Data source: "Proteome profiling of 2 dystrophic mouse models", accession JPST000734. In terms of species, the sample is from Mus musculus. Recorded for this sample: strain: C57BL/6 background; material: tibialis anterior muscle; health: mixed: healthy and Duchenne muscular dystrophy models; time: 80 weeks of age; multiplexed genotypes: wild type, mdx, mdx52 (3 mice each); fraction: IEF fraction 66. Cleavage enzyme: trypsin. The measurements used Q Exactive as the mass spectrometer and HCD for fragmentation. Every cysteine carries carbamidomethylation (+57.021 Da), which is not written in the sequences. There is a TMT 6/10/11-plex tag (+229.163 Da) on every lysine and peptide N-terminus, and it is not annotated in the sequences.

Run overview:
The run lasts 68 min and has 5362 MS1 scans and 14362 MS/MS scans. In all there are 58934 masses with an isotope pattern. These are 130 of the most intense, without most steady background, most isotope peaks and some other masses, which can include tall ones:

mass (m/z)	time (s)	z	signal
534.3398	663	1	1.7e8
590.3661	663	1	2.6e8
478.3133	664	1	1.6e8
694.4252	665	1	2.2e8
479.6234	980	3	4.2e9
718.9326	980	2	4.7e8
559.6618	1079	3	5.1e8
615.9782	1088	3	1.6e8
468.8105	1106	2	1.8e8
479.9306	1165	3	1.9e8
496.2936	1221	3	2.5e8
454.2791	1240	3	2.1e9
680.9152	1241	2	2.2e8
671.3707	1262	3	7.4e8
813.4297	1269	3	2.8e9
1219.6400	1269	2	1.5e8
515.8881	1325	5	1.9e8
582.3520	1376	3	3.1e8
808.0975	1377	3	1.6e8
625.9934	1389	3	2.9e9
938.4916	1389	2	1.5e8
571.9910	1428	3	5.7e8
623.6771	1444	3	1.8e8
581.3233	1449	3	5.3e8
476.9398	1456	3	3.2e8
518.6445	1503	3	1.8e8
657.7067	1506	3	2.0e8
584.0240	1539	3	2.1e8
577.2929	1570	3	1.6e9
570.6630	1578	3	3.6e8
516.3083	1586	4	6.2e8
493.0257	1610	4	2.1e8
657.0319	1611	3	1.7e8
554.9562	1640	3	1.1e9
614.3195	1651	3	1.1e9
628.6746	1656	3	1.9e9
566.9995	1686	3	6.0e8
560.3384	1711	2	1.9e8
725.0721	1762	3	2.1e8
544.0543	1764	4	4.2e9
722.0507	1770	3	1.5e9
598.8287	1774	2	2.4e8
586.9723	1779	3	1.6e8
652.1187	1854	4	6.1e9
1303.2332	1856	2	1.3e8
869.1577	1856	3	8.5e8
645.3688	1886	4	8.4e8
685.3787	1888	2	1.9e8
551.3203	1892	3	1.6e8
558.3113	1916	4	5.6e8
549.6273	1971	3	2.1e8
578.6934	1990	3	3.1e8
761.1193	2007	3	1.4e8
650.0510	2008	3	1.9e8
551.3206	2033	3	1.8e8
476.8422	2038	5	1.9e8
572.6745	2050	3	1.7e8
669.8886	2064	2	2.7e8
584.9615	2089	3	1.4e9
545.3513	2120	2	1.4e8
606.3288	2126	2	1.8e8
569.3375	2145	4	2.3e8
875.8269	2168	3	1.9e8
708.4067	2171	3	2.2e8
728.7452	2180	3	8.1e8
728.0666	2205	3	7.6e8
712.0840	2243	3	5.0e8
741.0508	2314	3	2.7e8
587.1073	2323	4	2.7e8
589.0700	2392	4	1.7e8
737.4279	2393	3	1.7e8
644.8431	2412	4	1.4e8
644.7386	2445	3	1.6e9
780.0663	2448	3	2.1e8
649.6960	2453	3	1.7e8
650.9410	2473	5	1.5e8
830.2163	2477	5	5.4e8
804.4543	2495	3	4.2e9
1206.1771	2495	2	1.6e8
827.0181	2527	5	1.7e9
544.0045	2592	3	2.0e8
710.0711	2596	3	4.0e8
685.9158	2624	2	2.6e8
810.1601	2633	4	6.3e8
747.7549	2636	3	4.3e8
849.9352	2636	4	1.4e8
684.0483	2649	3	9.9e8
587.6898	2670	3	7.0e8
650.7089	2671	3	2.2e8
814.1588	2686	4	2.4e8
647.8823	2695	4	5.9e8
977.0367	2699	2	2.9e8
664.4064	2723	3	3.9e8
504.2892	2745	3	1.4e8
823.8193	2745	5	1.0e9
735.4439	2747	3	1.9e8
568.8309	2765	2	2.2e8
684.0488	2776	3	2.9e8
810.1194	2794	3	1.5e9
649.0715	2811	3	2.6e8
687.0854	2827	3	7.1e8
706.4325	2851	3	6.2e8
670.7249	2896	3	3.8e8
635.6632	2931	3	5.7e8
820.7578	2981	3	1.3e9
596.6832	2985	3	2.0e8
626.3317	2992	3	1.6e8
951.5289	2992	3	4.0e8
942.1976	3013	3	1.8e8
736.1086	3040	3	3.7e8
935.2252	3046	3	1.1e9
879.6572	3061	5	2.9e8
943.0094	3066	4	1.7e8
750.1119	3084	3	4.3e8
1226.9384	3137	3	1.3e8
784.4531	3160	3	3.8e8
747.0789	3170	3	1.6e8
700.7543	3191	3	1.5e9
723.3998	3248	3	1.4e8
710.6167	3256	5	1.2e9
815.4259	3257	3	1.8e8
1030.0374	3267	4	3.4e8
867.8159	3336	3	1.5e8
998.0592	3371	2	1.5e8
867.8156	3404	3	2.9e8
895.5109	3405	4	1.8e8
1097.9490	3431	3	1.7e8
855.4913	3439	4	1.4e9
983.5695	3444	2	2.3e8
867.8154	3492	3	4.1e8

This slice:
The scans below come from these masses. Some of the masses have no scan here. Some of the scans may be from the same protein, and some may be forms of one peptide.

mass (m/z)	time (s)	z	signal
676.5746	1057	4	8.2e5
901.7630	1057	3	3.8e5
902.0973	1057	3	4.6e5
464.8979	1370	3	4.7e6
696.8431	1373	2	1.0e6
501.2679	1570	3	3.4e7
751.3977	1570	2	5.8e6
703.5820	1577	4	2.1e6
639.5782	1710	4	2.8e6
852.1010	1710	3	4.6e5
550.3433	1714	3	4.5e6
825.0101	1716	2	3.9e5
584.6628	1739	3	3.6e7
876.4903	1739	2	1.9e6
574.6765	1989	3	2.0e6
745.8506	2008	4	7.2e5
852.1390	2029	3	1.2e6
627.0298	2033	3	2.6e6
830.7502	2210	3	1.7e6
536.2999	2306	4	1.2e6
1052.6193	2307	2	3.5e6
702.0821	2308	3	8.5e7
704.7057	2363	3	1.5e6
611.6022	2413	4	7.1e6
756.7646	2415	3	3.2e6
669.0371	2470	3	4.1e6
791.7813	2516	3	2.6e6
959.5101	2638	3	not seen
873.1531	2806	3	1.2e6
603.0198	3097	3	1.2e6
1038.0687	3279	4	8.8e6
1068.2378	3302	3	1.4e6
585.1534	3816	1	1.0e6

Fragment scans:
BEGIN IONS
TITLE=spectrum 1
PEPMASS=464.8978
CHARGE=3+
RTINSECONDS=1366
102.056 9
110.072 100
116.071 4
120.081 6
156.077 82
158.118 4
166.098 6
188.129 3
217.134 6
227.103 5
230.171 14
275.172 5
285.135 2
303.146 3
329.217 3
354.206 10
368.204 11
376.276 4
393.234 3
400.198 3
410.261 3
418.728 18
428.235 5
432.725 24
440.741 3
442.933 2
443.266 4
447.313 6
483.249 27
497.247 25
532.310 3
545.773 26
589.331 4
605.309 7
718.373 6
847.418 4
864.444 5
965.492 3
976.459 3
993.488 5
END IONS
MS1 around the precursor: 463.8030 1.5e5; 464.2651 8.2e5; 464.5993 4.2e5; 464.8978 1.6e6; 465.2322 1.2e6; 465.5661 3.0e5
Best match: YRGEEEPFH
Certainty: 99%
Source protein: Myomesin 2 (Myom2, Q14BI5)
Fragment annotation:
imm H: 110.072
y1: 156.077
b7++: 545.773
b6++: 497.247
b5++: 432.725
whole tag: 230.171
b4++: 368.204
imm E: 102.056
b4-NH3: 718.373
imm F: 120.081
b6: 993.488
int. EP: 227.103
b2++: 275.172
b5: 864.444
b3-NH3: 589.331
b5-NH3: 847.418
y2: 303.146
b1: 393.234
b2-NH3: 532.310
a6: 965.492
y3: 400.198
b6-NH3: 976.459
y2-H2O: 285.135

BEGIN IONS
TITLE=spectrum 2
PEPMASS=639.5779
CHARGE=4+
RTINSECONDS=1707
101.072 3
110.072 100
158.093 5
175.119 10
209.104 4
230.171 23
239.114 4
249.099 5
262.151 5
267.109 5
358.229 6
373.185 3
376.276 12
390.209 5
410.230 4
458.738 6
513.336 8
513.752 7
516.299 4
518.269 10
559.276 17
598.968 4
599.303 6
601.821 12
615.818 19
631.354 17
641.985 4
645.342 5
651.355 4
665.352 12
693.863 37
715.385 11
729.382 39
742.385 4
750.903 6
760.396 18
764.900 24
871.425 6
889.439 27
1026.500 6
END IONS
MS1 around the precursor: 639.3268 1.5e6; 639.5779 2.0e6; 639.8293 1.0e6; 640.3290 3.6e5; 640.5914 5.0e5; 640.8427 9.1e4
Best match: QSAERN(deam)SNLVGAAHEELQQSR as its M+1 isotope
Certainty: 75%
Lower-ranked matches: QSAERNSN(deam)LVGAAHEELQQSR as its M+1 isotope (15%)
Source protein: Prelamin-A/C (Lmna, P48678)
Fragment annotation, taking the likeliest candidate:
imm H: 110.072
b12++: 729.382
b11++: 693.863
y7: 889.439
b13++: 764.900
whole tag: 230.171
b9++: 615.818
y6: 760.396
y5: 631.354
b8++: 559.276
b10++: 665.352
y4: 518.269
y1: 175.119
y8++: 513.752
b6++: 458.738
y7-H2O: 871.425
b1: 358.229
b15+++ isotope: 599.303
y8: 1026.500
int. HE: 267.109
int. HE-H2O: 249.099
y3: 390.209
b4: 645.342
y1-NH3: 158.093
y2: 262.151
int. AH: 209.104
b15+++: 598.968
b16+++: 641.985
int. HE-CO: 239.114
b3: 516.299
y6-H2O: 742.385
y3-NH3: 373.185
imm Q: 101.072

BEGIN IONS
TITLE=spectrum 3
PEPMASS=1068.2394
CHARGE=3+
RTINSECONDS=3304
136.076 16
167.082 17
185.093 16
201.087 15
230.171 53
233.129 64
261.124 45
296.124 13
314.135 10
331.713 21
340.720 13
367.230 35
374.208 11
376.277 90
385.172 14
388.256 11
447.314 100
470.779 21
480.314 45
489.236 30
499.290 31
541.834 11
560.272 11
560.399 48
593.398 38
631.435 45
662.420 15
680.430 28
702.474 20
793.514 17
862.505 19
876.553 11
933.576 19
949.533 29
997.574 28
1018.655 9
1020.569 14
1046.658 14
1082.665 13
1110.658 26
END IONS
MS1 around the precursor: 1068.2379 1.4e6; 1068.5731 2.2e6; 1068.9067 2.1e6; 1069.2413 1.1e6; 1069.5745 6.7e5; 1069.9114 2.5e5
Best match: HLLSLM(ox)GIPYLDAPSEAEASCAALAK
Certainty: 99%
Source protein: Flap endonuclease 1 (Fen1, P39749)
Fragment annotation:
y2: 447.314
y1: 376.277
int. PY-CO: 233.129
whole tag: 230.171
y3: 560.399
b2: 480.314
int. PY: 261.124
y4: 631.435
b3: 593.398
b1: 367.230
b7++: 499.290
int. PYLD: 489.236
y7: 949.533
b4: 680.430
b7: 997.574
b8: 1110.658
b6++: 470.779
b4-H2O++: 331.713
y5: 702.474
b7-CH4SO: 933.576
y6: 862.505
b5: 793.514
int. PS-H2O: 167.082
int. PS: 185.093
imm Y: 136.076
b4-H2O: 662.420
int. EA: 201.087
b8-CH4SO: 1046.658
int. APSE: 385.172
y8: 1020.569
a8: 1082.665
int. PSE-H2O: 296.124
b4++: 340.720
b6-CH4SO: 876.553
int. PYLDA: 560.272
b5-H2O++: 388.256
int. IPY: 374.208
int. PSE: 314.135

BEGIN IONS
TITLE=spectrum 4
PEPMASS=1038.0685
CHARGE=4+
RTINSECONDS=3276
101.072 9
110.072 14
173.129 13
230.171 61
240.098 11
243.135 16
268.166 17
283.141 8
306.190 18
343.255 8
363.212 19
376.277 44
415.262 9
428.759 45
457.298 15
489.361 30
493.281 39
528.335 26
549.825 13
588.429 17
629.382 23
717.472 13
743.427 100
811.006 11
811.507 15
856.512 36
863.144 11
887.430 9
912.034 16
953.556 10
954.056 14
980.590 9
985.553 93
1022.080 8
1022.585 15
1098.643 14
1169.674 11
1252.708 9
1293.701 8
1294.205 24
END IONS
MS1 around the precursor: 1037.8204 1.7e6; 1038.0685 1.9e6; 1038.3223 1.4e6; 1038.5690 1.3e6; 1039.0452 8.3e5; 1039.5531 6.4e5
Best match: LNATNIELATVQP(ox)GQNFHMFTKEELEEVIK as its M+2 isotope
Certainty: 65%
Lower-ranked matches: LNATNIELATVQPGQNFHM(ox)FTKEELEEVIK as its M+2 isotope (20%)
Source protein: Proteasome subunit alpha type-5 (Psma5, Q9Z2U1)
Fragment annotation, taking the likeliest candidate:
b5: 743.427
b7: 985.553
whole tag: 230.171
y1: 376.277
b6: 856.512
y2: 489.361
b3: 528.335
b4: 629.382
y3: 588.429
int. IE: 243.135
y11++: 912.034
b2: 457.298
imm H: 110.072
b8: 1098.643
y4: 717.472
b9: 1169.674
b10-H2O: 1252.708
imm Q: 101.072
b1: 343.255

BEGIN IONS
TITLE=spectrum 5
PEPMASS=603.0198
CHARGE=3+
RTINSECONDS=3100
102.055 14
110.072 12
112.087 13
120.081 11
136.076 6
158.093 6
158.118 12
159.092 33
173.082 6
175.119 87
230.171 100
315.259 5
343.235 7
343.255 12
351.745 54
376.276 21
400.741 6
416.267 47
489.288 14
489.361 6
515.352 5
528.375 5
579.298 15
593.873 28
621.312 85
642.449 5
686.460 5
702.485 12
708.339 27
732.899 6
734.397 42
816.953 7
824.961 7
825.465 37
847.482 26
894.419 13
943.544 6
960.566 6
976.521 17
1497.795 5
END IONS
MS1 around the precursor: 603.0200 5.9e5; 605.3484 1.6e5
Best match: LM(diox)DLLEEGLKR
Certainty: 90%
Source protein: Arginine--tRNA ligase, cytoplasmic (Rars1, Q9D0I9)
Fragment annotation:
whole tag: 230.171
y1: 175.119
b3: 621.312
y4++: 351.745
y5++: 416.267
b4: 734.397
y8++: 593.873
b5: 847.482
b6: 976.521
imm E: 102.055
imm R-NH3: 112.087
b1: 343.255
y4: 702.485
y4-NH3++: 343.235
y10++: 732.899
y6-NH3: 943.544
y1-NH3: 158.093
y6: 960.566
int. GLK: 528.375
y2-NH3: 515.352
a1: 315.259

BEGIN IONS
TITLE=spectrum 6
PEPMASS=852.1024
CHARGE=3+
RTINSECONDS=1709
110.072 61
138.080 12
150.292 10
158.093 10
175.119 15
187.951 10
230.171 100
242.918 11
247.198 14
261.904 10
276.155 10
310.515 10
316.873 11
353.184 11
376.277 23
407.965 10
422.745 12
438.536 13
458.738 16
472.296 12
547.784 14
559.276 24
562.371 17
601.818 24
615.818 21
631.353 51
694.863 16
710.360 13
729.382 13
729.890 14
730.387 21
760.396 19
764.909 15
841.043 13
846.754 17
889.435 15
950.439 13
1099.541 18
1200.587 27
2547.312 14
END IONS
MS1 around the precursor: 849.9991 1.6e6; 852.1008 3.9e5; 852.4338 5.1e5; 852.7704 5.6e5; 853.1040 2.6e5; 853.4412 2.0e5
Best match: QSAERN(deam)SNLVGAAHEELQQSR
Certainty: 60%
Lower-ranked matches: Q(deam)SAERNSNLVGAAHEELQQSR (15%); QSAERNSN(deam)LVGAAHEELQQSR (10%)
Source protein: Prelamin-A/C (Lmna, P48678)
Fragment annotation, taking the likeliest candidate:
whole tag: 230.171
imm H: 110.072
y5: 631.353
b8++: 559.276
b12++ 2nd isotope: 730.387
b9++: 615.818
y6: 760.396
b8-H2O: 1099.541
b6++: 458.738
y7: 889.435
y1: 175.119
b12++ isotope: 729.890
b12++: 729.382
y1-NH3: 158.093

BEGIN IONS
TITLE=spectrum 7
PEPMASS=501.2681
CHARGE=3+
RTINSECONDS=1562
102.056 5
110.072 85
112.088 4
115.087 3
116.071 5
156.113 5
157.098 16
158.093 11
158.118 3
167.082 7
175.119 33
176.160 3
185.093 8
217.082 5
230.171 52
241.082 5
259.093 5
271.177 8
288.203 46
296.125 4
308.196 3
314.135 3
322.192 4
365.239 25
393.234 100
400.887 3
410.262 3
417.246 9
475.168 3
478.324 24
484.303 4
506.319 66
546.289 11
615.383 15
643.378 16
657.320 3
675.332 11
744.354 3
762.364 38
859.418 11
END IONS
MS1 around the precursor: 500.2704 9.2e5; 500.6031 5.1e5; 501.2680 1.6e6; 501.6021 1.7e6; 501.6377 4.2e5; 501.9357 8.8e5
Best match: YIHPSEEELR
Certainty: 99%
Source protein: Transmembrane protein 161A (Tmem161a, Q8VCA6)
Fragment annotation:
b1: 393.234
imm H: 110.072
b2: 506.319
whole tag: 230.171
y2: 288.203
y6: 762.364
y1: 175.119
a1: 365.239
a2: 478.324
b3: 643.378
int. PS-CO: 157.098
a3: 615.383
y1-NH3: 158.093
y4: 546.289
y5: 675.332
y7: 859.418
y3: 417.246
y2-NH3: 271.177
int. PS: 185.093
int. PS-H2O: 167.082
int. EE: 259.093
int. SE: 217.082
int. EE-H2O: 241.082
imm E: 102.056
imm R-NH3: 112.088
int. PSE-H2O: 296.125
b3++: 322.192
y5-H2O: 657.320
int. SEEE: 475.168
y6-H2O: 744.354
int. PSE: 314.135

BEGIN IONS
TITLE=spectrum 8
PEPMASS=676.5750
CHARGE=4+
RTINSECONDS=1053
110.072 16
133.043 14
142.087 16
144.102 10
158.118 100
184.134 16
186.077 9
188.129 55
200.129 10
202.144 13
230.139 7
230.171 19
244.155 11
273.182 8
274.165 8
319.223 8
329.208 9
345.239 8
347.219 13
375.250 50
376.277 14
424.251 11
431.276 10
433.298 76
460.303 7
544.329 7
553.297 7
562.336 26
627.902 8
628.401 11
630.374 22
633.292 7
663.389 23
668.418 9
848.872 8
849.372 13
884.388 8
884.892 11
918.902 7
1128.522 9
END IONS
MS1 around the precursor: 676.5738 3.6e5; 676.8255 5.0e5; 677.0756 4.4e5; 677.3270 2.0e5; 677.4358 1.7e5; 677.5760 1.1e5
Best match: GHETSGNTDHSTENACLTEGK
Certainty: 99%
Source protein: Tectonin beta-propeller repeat-containing protein 1 (Tecpr1, Q80VP0)
Fragment annotation:
y2: 433.298
y3: 562.336
y4: 663.389
whole tag: 230.171
imm H: 110.072
y1: 376.277
imm C(cam): 133.043
b14++ isotope: 849.372
b15++ isotope: 884.892
b2: 424.251
b9: 1128.522
b14++: 848.872
b15++: 884.388
y3-H2O: 544.329
b3: 553.297
b10++: 633.292

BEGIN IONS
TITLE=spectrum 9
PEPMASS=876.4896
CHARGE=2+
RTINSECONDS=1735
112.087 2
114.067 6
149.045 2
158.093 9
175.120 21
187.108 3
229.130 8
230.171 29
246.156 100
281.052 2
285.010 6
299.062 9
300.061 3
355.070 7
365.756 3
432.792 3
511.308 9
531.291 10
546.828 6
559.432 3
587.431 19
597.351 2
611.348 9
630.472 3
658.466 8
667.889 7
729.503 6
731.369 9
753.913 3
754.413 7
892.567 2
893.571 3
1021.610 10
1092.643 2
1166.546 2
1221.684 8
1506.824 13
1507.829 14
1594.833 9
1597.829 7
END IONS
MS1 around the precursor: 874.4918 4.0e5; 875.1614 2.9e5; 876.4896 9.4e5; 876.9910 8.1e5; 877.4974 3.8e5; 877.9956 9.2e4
Best match: KAAYEAELGDAR
Certainty: 99%
Source protein: Prelamin-A/C (Lmna, P48678)
Fragment annotation:
y2: 246.156
whole tag: 230.171
y1: 175.120
b1: 587.431
b10 isotope: 1507.829
b10: 1506.824
b5: 1021.610
y5: 531.291
y1-NH3: 158.093
b7++: 611.348
y7: 731.369
b7: 1221.684
b2: 658.466
y2-NH3: 229.130
b8++: 667.889
b3: 729.503
b6++: 546.828
a1: 559.432
b10++: 753.913
a2: 630.472
b4 isotope: 893.571
b4: 892.567
b6: 1092.643
imm R-NH3: 112.087

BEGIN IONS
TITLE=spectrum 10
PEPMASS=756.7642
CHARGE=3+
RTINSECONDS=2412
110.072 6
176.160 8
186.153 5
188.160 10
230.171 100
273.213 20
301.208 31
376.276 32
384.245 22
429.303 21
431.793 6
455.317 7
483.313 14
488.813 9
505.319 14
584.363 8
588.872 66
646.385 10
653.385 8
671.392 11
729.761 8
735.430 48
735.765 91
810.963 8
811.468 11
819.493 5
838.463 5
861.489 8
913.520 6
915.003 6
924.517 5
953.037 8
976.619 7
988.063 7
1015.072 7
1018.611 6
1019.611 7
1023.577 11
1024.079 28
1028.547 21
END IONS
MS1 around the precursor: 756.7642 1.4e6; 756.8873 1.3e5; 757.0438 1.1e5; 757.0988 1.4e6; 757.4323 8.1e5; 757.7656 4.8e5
Best match: AM(ox)VTSLEDSLNKEK
Certainty: 99%
Source protein: Nucleoprotein TPR (Tpr, F6ZDS4)
Fragment annotation:
whole tag: 230.171
precursor-CH4SO+++ isotope: 735.765
y6++: 588.872
precursor-CH4SO+++: 735.430
y1: 376.276
b1: 301.208
b2-CH4SO: 384.245
b8-CH4SO: 1028.547
a1: 273.213
y2: 505.319
b3-CH4SO: 483.313
y10++ isotope: 811.468
b5-CH4SO: 671.392
y7++: 646.385
y4++: 488.813
y11++: 861.489
b4-CH4SO: 584.363
y10++: 810.963
y4: 976.619
y3++: 431.793
b7-CH4SO: 913.520

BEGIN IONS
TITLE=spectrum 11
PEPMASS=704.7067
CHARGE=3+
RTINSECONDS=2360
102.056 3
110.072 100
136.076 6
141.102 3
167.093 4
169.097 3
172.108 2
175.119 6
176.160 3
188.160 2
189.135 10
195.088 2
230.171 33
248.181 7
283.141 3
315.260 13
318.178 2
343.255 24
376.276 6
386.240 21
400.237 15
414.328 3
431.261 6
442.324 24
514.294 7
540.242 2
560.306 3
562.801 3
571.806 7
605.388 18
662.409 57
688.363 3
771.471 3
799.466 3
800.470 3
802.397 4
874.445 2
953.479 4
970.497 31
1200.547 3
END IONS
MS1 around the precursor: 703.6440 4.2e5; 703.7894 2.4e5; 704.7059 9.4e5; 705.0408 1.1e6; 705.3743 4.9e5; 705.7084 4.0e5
Best match: IVYGHLDDPANQEIE(me)R
Certainty: 85%
Lower-ranked matches: IVYGHLDDPANQEIER(me) (5%)
Source protein: Aconitate hydratase, mitochondrial (Aco2, Q99KI0)
Fragment annotation, taking the likeliest candidate:
imm H: 110.072
b4: 662.409
whole tag: 230.171
y8: 970.497
b1: 343.255
b2: 442.324
b3: 605.388
b5++: 400.237
a1: 315.260
b8++: 571.806
b7++: 514.294
y3: 431.261
imm Y: 136.076
y1: 175.119
int. GH-CO: 167.093
y8-NH3: 953.479
int. PAN: 283.141
b5 isotope: 800.470
y4: 560.306
b5: 799.466
b8-H2O++: 562.801
int. PA-CO: 141.102
a5: 771.471
int. PA: 169.097
imm E: 102.056
a2: 414.328
y5: 688.363
y10: 1200.547
int. PANQE: 540.242
int. GH: 195.088
y2: 318.178

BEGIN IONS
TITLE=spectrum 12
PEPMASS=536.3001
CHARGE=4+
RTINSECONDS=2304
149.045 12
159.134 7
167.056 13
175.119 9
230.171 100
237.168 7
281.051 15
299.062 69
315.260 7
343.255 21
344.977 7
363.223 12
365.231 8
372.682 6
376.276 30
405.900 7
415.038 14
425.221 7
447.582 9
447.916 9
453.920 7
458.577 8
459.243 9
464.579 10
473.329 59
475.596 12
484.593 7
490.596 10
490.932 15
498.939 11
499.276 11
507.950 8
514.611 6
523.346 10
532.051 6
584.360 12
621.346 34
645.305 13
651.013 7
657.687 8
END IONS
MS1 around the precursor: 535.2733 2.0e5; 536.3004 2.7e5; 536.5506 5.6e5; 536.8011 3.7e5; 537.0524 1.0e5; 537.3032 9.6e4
Best match: IYDLNKPEAEPK with a calcium ion in place of two protons (+37.947 Da); the site is not settled
Certainty: 40%
Source protein: Serine-threonine kinase receptor-associated protein (Strap, Q9Z1Z2), if the peptide is right
Fragment annotation:
whole tag: 230.171
y2: 473.329
b3: 621.346
y1: 376.276
b1: 343.255
y3-H2O: 584.360
y9+++: 507.950
a1: 315.260
y2++: 237.168

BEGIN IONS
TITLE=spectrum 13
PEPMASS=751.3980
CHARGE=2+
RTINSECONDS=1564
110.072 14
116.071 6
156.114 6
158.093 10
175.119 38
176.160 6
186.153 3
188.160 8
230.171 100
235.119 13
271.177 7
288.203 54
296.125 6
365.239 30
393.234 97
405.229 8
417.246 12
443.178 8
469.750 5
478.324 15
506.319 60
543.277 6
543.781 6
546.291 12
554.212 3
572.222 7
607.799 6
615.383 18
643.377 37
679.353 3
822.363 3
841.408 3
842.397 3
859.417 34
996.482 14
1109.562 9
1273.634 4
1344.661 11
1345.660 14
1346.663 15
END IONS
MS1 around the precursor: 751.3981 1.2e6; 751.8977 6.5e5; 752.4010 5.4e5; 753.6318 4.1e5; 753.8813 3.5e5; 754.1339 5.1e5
The same neutral mass as scan 7, at another charge and at about the same time. Shared peaks include that scan's b1, b2, b3, y1, y2, y3, y4 and y7.
Best match: YIHPSEEELR
Certainty: 99%
Source protein: Transmembrane protein 161A (Tmem161a, Q8VCA6)
Fragment annotation:
whole tag: 230.171
b1: 393.234
b2: 506.319
y2: 288.203
y1: 175.119
b3: 643.377
y7: 859.417
a1: 365.239
a3: 615.383
a2: 478.324
imm H: 110.072
y8: 996.482
int. HP: 235.119
y3: 417.246
y4: 546.291
y1-NH3: 158.093
y9: 1109.562
b5-H2O++: 405.229
int. PSEE: 443.178
y2-NH3: 271.177
int. PSEEE: 572.222
b7++ isotope: 543.781
b7++: 543.277
b8++: 607.799
b6-H2O++: 469.750
y7-H2O: 841.408
y7-NH3: 842.397

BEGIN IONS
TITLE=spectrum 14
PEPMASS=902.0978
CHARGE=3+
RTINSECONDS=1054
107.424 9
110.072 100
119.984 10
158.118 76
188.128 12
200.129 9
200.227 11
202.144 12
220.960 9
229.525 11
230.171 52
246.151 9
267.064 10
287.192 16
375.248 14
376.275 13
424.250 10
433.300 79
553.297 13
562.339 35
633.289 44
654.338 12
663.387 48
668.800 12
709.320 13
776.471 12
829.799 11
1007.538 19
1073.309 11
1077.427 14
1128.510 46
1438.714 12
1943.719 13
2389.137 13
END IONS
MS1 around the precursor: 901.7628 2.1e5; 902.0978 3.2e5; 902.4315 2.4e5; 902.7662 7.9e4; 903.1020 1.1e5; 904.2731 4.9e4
Best match: GHETSGNTDHSTENACLTEGK as its M+1 isotope
Certainty: 99%
Source protein: Tectonin beta-propeller repeat-containing protein 1 (Tecpr1, Q80VP0)
Fragment annotation:
imm H: 110.072
y2: 433.300
whole tag: 230.171
y4: 663.387
b9: 1128.510
b10++: 633.289
y3: 562.339
y7: 1007.538
b1: 287.192
y1: 376.275
b3: 553.297
y11: 1438.714
y5: 776.471
b4: 654.338
b2: 424.250

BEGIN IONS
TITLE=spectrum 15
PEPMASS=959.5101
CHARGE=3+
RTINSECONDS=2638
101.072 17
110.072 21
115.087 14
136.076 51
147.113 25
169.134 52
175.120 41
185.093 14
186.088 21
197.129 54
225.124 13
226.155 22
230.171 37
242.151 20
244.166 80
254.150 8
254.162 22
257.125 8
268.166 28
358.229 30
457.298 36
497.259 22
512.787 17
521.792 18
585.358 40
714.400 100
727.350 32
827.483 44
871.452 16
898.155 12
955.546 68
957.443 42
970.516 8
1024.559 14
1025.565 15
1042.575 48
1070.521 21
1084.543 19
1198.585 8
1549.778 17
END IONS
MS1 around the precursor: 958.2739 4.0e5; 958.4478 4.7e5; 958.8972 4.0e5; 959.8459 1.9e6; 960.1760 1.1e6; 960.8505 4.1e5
Best match: QVQELQSPVAAGQLQLTETEANHR
Certainty: 99%
Source protein: a variant or close relative of A-kinase anchor protein 9 (Akap9, Q70FJ1)
Fragment annotation:
b4: 714.400
b6: 955.546
int. PV: 197.129
int. PV-CO: 169.134
b7: 1042.575
b5: 827.483
y8: 957.443
y1: 175.120
b3: 585.358
whole tag: 230.171
b2: 457.298
y6: 727.350
b1: 358.229
int. PVA: 268.166
y4: 497.259
imm H: 110.072
int. GQ: 186.088
y9: 1070.521
int. LQ: 242.151
imm Q: 101.072
y14-H2O: 1549.778
b7-H2O isotope: 1025.565
b7-H2O: 1024.559
int. SP: 185.093
int. AGQ: 257.125
y10: 1198.585

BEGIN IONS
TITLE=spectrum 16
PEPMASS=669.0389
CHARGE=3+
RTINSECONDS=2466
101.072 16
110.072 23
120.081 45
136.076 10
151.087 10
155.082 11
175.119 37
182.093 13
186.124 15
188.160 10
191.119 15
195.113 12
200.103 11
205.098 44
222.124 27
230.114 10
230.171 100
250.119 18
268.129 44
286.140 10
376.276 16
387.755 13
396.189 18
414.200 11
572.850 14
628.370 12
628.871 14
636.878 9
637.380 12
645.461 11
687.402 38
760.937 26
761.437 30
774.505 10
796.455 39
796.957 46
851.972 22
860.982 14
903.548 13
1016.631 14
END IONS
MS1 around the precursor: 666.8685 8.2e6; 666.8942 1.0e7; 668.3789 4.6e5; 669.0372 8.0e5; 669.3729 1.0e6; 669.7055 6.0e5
Best match: EDQEQLQEEIKR as its M+2 isotope
Certainty: 65%
Source protein: A-kinase anchor protein 9 (Akap9, Q70FJ1), if the peptide is right
Fragment annotation:
whole tag: 230.171
y1: 175.119
imm Q: 101.072
y7++: 572.850
y8-NH3++ isotope: 628.871
y4++: 387.755
y5: 903.548
y8-NH3++: 628.370
y8++ isotope: 637.380
y3: 645.461
y4: 774.505
y8++: 636.878

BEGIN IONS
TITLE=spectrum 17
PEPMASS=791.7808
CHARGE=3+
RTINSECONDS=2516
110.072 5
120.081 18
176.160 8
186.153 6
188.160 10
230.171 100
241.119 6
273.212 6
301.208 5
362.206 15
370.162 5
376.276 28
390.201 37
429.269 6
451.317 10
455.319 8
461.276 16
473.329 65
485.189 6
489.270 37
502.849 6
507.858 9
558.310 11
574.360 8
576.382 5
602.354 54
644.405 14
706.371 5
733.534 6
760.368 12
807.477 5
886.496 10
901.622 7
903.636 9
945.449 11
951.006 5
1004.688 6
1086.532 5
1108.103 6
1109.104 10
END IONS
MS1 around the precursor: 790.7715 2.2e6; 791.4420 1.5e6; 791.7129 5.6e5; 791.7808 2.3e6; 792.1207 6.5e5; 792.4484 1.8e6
Best match: CVLPE(me)EDSGELAKPK
Certainty: 40%
Lower-ranked matches: CVLPEE(me)DSGELAKPK (40%); CVLPEED(me)SGELAKPK (10%)
Source protein: Serine-threonine kinase receptor-associated protein (Strap, Q9Z1Z2)
Fragment annotation, taking the likeliest candidate:
whole tag: 230.171
y2: 473.329
b3: 602.354
b1: 390.201
b2: 489.270
y1: 376.276
a2: 461.276
a1: 362.206
y8++: 644.405
y12++: 886.496
y4++: 451.317
y5++: 507.858
y2-H2O: 455.319
a3: 574.360
y4: 901.622
int. PE(me)ED: 485.189
int. PE(me): 241.119
b7: 1086.532
b13++: 951.006
int. PE(me)E: 370.162

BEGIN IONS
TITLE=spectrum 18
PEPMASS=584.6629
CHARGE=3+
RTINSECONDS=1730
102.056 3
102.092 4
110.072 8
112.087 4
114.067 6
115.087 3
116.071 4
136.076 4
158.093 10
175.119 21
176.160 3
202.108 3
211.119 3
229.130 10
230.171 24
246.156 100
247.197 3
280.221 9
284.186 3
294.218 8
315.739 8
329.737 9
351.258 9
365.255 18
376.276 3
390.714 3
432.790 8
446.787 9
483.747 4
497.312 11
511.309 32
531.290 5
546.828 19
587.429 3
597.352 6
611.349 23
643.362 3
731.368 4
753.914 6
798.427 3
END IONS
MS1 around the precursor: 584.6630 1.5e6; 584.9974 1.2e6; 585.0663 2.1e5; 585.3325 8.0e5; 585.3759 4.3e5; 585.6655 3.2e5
Same neutral mass as scan 9, in a different charge state and at about the same time. Shared peaks include that scan's b1, b6++, b7++, b10++, y1, y2, y5 and y7.
Best match: KAAYEAELGDAR
Certainty: 99%
Source protein: Prelamin-A/C (Lmna, P48678)
Fragment annotation:
y2: 246.156
b5++: 511.309
whole tag: 230.171
b7++: 611.349
y1: 175.119
b6++: 546.828
b3++: 365.255
y1-NH3: 158.093
y2-NH3: 229.130
b4++: 446.787
b2++: 329.737
b1++: 294.218
b10++: 753.914
y5: 531.290
y7: 731.368
imm Y: 136.076
imm R-NH3: 112.087
b1: 587.429
imm E: 102.056

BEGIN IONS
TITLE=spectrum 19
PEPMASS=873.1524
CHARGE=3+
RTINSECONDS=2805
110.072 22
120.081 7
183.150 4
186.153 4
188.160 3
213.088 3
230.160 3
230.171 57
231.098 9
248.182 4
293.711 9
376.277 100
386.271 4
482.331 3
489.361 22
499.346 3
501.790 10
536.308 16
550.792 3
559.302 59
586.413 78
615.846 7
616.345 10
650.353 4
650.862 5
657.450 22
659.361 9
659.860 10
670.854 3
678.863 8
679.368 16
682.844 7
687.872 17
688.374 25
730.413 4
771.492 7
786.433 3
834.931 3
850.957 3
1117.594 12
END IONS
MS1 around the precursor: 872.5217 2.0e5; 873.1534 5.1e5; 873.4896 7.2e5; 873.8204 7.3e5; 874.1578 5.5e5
Best match: RIFNNGADLSGITEENAPLK
Certainty: 99%
Source protein: Alpha-1-antitrypsin 1-1 (Serpina1a, P07758) (or a close relative)
Fragment annotation:
y1: 376.277
y3: 586.413
b8++: 559.302
whole tag: 230.171
b11++ isotope: 688.374
y2: 489.361
y4: 657.450
b11++: 687.872
b8: 1117.594
b7++: 501.790
b9++ isotope: 616.345
b10++ isotope: 659.860
int. TE: 231.098
b10++: 659.361
y3++: 293.711
b11-H2O++: 678.863
b9++: 615.846
imm F: 120.081
y5: 771.492
b10-H2O++: 650.353
b1: 386.271
b8-NH3++: 550.792
b2-NH3: 482.331
int. TE-H2O: 213.088

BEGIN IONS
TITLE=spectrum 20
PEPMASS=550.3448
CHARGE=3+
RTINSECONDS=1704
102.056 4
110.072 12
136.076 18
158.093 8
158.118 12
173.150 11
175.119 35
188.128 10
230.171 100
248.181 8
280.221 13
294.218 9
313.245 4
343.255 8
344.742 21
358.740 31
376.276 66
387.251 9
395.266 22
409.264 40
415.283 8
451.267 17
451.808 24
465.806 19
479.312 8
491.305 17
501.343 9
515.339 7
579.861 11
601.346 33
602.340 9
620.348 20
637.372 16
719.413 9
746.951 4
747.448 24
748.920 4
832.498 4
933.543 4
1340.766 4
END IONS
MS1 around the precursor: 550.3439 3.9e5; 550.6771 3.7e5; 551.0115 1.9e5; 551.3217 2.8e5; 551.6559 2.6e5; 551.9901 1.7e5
Best match: KETLVEDK
Certainty: 99%
Source protein: Dystrophin (Dmd, P11531)
Fragment annotation:
whole tag: 230.171
y1: 376.276
b3++: 409.264
b2++: 358.740
y3: 620.348
b4++: 465.806
y2: 491.305
b7++: 637.372
b6++: 579.861
y4: 719.413
y3-H2O: 602.340
b1++: 294.218
b5++: 515.339
imm E: 102.056
y6: 933.543
y5: 832.498

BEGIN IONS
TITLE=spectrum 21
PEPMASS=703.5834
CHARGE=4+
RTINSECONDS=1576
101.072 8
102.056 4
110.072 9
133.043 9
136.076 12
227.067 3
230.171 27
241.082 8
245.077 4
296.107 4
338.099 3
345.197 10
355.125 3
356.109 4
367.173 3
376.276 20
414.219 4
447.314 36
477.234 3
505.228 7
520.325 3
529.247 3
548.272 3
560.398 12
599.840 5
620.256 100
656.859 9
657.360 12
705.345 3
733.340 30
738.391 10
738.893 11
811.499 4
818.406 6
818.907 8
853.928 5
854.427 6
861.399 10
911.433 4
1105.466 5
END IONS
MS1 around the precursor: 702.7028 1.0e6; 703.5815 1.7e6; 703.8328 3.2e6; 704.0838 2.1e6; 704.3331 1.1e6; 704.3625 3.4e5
Best match: DCDLQEDACYNCGR(me)GGHIAK
Certainty: 85%
Source protein: Isoform 2 of CCHC-type zinc finger nucleic acid binding protein (Cnbp, P53996-2) (or a close relative)
Fragment annotation:
b3: 620.256
y2: 447.314
b4: 733.340
whole tag: 230.171
y1: 376.276
y10++ isotope: 657.360
y3: 560.398
imm Y: 136.076
y11++ isotope: 738.893
y11++: 738.391
b5: 861.399
b1: 345.197
imm H: 110.072
imm C(cam): 133.043
y10++: 656.859
y12++ isotope: 818.907
imm Q: 101.072
b2: 505.228
y13++ isotope: 854.427
y12++: 818.406
y9++: 599.840
b7: 1105.466
y13++: 853.928
y6: 811.499
y14++: 911.433
int. ED: 245.077
imm E: 102.056
a4: 705.345
int. ED-H2O: 227.067
a2: 477.234

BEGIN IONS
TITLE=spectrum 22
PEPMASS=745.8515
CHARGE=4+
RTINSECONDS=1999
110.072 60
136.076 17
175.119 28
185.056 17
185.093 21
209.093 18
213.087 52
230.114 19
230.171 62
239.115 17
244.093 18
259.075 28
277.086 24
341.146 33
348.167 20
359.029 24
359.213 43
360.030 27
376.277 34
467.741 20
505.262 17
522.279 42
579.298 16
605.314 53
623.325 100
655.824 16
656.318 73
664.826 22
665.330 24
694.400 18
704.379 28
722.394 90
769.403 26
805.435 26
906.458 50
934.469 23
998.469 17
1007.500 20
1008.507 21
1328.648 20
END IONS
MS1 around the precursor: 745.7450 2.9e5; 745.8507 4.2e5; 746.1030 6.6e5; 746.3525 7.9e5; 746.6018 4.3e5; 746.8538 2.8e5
Best match: EYTVM(ox)EPDQDGAAPSHTHIYQW(kyn)R
Certainty: 85%
Source protein: Nidogen-1 (Nid1, P10493)
Fragment annotation:
b3: 623.325
b4: 722.394
y4: 656.318
whole tag: 230.171
imm H: 110.072
b3-H2O: 605.314
int. PD: 213.087
y6: 906.458
b1: 359.213
b2: 522.279
int. PDQ: 341.146
int. M(ox)E-H2O: 259.075
y1: 175.119
b4-H2O: 704.379
y5: 769.403
b5-CH4SO: 805.435
int. M(ox)E: 277.086
y10++ isotope: 665.330
b6-CH4SO: 934.469
y10++: 664.826
y7 isotope: 1008.507
int. PS: 185.093
y2-NH3: 348.167
y7: 1007.500
y10: 1328.648
a4: 694.400
int. DQ: 244.093
b6: 998.469
imm Y: 136.076
int. HT: 239.115
y10-H2O++: 655.824

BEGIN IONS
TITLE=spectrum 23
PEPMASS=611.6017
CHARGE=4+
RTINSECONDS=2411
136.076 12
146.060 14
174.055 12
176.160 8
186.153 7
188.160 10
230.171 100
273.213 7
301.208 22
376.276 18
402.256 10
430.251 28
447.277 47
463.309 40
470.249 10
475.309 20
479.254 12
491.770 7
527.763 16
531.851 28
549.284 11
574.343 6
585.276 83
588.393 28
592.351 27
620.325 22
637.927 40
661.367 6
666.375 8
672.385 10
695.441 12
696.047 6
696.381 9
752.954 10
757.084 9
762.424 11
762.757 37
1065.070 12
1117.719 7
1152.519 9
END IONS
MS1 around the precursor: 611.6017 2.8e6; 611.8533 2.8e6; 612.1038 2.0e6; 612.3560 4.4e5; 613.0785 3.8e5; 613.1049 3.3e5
Best match: AEW(kyn)YRDDVLLKESK
Certainty: 90%
Source protein: Myomesin 2 (Myom2, Q14BI5)
Fragment annotation:
whole tag: 230.171
b7++: 585.276
y7++: 637.927
y2: 463.309
b2: 430.251
y6++: 588.393
y5++: 531.851
y3: 592.351
b3: 620.325
b1: 301.208
y4++: 475.309
y1: 376.276
b6++: 527.763
imm Y: 136.076
y8++: 695.441
y9++: 752.954
a2: 402.256
b5++: 470.249
b7-NH3: 1152.519
a1: 273.213
y3-H2O: 574.343

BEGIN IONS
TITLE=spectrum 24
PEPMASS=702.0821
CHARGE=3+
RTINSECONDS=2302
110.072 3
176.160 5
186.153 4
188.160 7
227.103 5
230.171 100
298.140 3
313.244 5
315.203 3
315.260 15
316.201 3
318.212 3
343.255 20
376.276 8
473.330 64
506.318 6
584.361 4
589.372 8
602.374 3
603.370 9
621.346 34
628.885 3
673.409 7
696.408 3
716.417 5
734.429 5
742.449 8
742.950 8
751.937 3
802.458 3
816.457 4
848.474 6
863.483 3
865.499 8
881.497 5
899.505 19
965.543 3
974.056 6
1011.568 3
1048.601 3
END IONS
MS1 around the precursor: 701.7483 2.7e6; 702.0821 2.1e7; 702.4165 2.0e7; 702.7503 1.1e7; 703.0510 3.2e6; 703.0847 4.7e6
Best match: IYDLNKPEAEPK
Certainty: 99%
Source protein: Serine-threonine kinase receptor-associated protein (Strap, Q9Z1Z2)
Fragment annotation:
whole tag: 230.171
y2: 473.330
b3: 621.346
b1: 343.255
y6: 899.505
a1: 315.260
b6++: 603.370
y9++ isotope: 742.950
y9++: 742.449
y1: 376.276
y4: 673.409
b5: 848.474
b2: 506.318
int. PE: 227.103
b8++: 716.417
b4: 734.429
y11++: 881.497
b10++: 816.457
y3-H2O: 584.361
y3: 602.374
int. PEA: 298.140
y7++: 628.885
y5: 802.458
precursor-NH3+++: 696.408
b9++: 751.937

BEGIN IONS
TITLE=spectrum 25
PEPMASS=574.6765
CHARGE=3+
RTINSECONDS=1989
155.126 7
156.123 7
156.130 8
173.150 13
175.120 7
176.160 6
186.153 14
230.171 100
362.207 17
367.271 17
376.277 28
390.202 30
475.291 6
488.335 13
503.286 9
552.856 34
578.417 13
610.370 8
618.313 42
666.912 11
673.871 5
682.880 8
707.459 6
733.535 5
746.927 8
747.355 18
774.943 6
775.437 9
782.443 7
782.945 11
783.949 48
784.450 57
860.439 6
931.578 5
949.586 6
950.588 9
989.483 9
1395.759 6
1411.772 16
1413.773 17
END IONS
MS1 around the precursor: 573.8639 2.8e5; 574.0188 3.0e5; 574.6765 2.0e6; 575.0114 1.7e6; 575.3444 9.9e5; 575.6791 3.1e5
Best match: CLDEIEKK
Certainty: 99%
Source protein: Dystrophin (Dmd, P11531)
Fragment annotation:
whole tag: 230.171
b3: 618.313
y5++: 552.856
b1: 390.202
y1: 376.277
b4: 747.355
a1: 362.207
y2++: 367.271
y4++: 488.335
y7++: 666.912
b6: 989.483
b2: 503.286
y6++: 610.370
b5: 860.439
a2: 475.291
b7++: 673.871
y2: 733.535

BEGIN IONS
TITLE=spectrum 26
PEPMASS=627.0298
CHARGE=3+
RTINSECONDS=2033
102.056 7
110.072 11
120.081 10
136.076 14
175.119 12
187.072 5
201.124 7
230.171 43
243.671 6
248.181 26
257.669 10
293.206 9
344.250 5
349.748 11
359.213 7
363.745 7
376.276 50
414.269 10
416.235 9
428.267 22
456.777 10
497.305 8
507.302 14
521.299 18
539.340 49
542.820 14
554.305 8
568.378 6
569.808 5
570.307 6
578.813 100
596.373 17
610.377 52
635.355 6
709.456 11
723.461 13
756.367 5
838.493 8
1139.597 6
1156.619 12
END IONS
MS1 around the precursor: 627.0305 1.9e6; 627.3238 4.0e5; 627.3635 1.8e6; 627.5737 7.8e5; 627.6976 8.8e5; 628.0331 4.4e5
Best match: RQVLEGEDIAYK
Certainty: 99%
Source protein: Lamin-B2 (Lmnb2, P21619)
Fragment annotation:
b8++: 578.813
y3: 610.377
y1: 376.276
y2: 539.340
whole tag: 230.171
b5++: 428.267
b7++: 521.299
b3-NH3: 596.373
imm Y: 136.076
y4: 723.461
b8: 1156.619
b4-NH3: 709.456
b2++: 257.669
b6++: 456.777
b2-NH3: 497.305
y5: 838.493
imm E: 102.056
b4++: 363.745
b8-H2O++ isotope: 570.307
b9++: 635.355
b8-NH3: 1139.597
int. EG: 187.072
b8-H2O++: 569.808

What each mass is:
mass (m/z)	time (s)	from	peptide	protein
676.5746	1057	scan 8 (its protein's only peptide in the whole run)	GHETSGNTDHSTENACLTEGK	Tecpr1 (rests on one peptide)
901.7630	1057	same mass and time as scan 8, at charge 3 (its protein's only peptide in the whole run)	GHETSGNTDHSTENACLTEGK	Tecpr1 (rests on one peptide)
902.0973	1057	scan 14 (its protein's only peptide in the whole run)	GHETSGNTDHSTENACLTEGK as its M+1 isotope	Tecpr1 (rests on one peptide)
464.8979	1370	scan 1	YRGEEEPFH	Myom2
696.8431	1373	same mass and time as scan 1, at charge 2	YRGEEEPFH	Myom2
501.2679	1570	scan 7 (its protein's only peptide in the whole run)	YIHPSEEELR	Tmem161a (rests on one peptide)
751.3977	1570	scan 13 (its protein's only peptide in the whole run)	YIHPSEEELR	Tmem161a (rests on one peptide)
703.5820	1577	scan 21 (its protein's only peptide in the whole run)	DCDLQEDACYNCGR(me)GGHIAK	Cnbp (or a close relative) (rests on one peptide)
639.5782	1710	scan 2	QSAERN(deam)SNLVGAAHEELQQSR as its M+1 isotope (uncertain)	Lmna
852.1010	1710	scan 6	QSAERN(deam)SNLVGAAHEELQQSR (site uncertain)	Lmna
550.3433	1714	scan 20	KETLVEDK	Dmd
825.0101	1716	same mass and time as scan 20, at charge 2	KETLVEDK	Dmd
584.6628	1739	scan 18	KAAYEAELGDAR	Lmna
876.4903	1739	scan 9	KAAYEAELGDAR	Lmna
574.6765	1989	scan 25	CLDEIEKK	Dmd
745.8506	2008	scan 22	EYTVM(ox)EPDQDGAAPSHTHIYQW(kyn)R	Nid1
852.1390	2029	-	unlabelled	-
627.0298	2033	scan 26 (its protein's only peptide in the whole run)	RQVLEGEDIAYK	Lmnb2 (rests on one peptide)
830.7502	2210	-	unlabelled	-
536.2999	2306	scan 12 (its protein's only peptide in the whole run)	IYDLNKPEAEPK, carrying a calcium ion in place of two protons (+37.947 Da) at an undetermined site (only a guess)	Strap, if the peptide is right (rests on one peptide)
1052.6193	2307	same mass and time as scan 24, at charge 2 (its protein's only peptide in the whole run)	IYDLNKPEAEPK	Strap (rests on one peptide)
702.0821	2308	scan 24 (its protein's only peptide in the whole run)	IYDLNKPEAEPK	Strap (rests on one peptide)
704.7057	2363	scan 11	IVYGHLDDPANQEIE(me)R (site uncertain)	Aco2
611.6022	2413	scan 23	AEW(kyn)YRDDVLLKESK	Myom2
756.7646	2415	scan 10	AM(ox)VTSLEDSLNKEK	Tpr
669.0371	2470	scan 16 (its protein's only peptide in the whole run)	EDQEQLQEEIKR as its M+2 isotope (uncertain)	Akap9, if the peptide is right (rests on one peptide)
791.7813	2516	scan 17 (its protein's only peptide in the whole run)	CVLPE(me)EDSGELAKPK (site uncertain)	Strap (rests on one peptide)
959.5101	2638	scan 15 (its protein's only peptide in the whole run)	QVQELQSPVAAGQLQLTETEANHR	a variant or close relative of Akap9 (rests on one peptide)
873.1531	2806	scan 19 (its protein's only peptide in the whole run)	RIFNNGADLSGITEENAPLK	Serpina1a (or a close relative) (rests on one peptide)
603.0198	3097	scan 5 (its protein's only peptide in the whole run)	LM(diox)DLLEEGLKR	Rars1 (rests on one peptide)
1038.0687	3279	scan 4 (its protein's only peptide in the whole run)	LNATNIELATVQP(ox)GQNFHMFTKEELEEVIK as its M+2 isotope (site uncertain)	Psma5 (rests on one peptide)
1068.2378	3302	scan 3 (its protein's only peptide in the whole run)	HLLSLM(ox)GIPYLDAPSEAEASCAALAK	Fen1 (rests on one peptide)
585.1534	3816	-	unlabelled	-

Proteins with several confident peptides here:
- Scans 1 and 23: 2 peptides of Myomesin 2 (Myom2, Q14BI5). These scans cover residues 249-257 and 314-327 of its 1463 residues.
- Scans 2, 6, 9 and 18: 2 peptides of Prelamin-A/C (Lmna, P48678). These scans cover residues 78-89 and 276-296 of its 665 residues.
- Scans 17 and 24: 2 peptides of Serine-threonine kinase receptor-associated protein (Strap, Q9Z1Z2). These scans cover residues 126-137 and 305-319 of its 350 residues. Scan 12 may belong here too.
- Scans 20 and 25: 2 peptides of Dystrophin (Dmd, P11531). These scans cover residues 1647-1654 and 1894-1901 of its 3678 residues.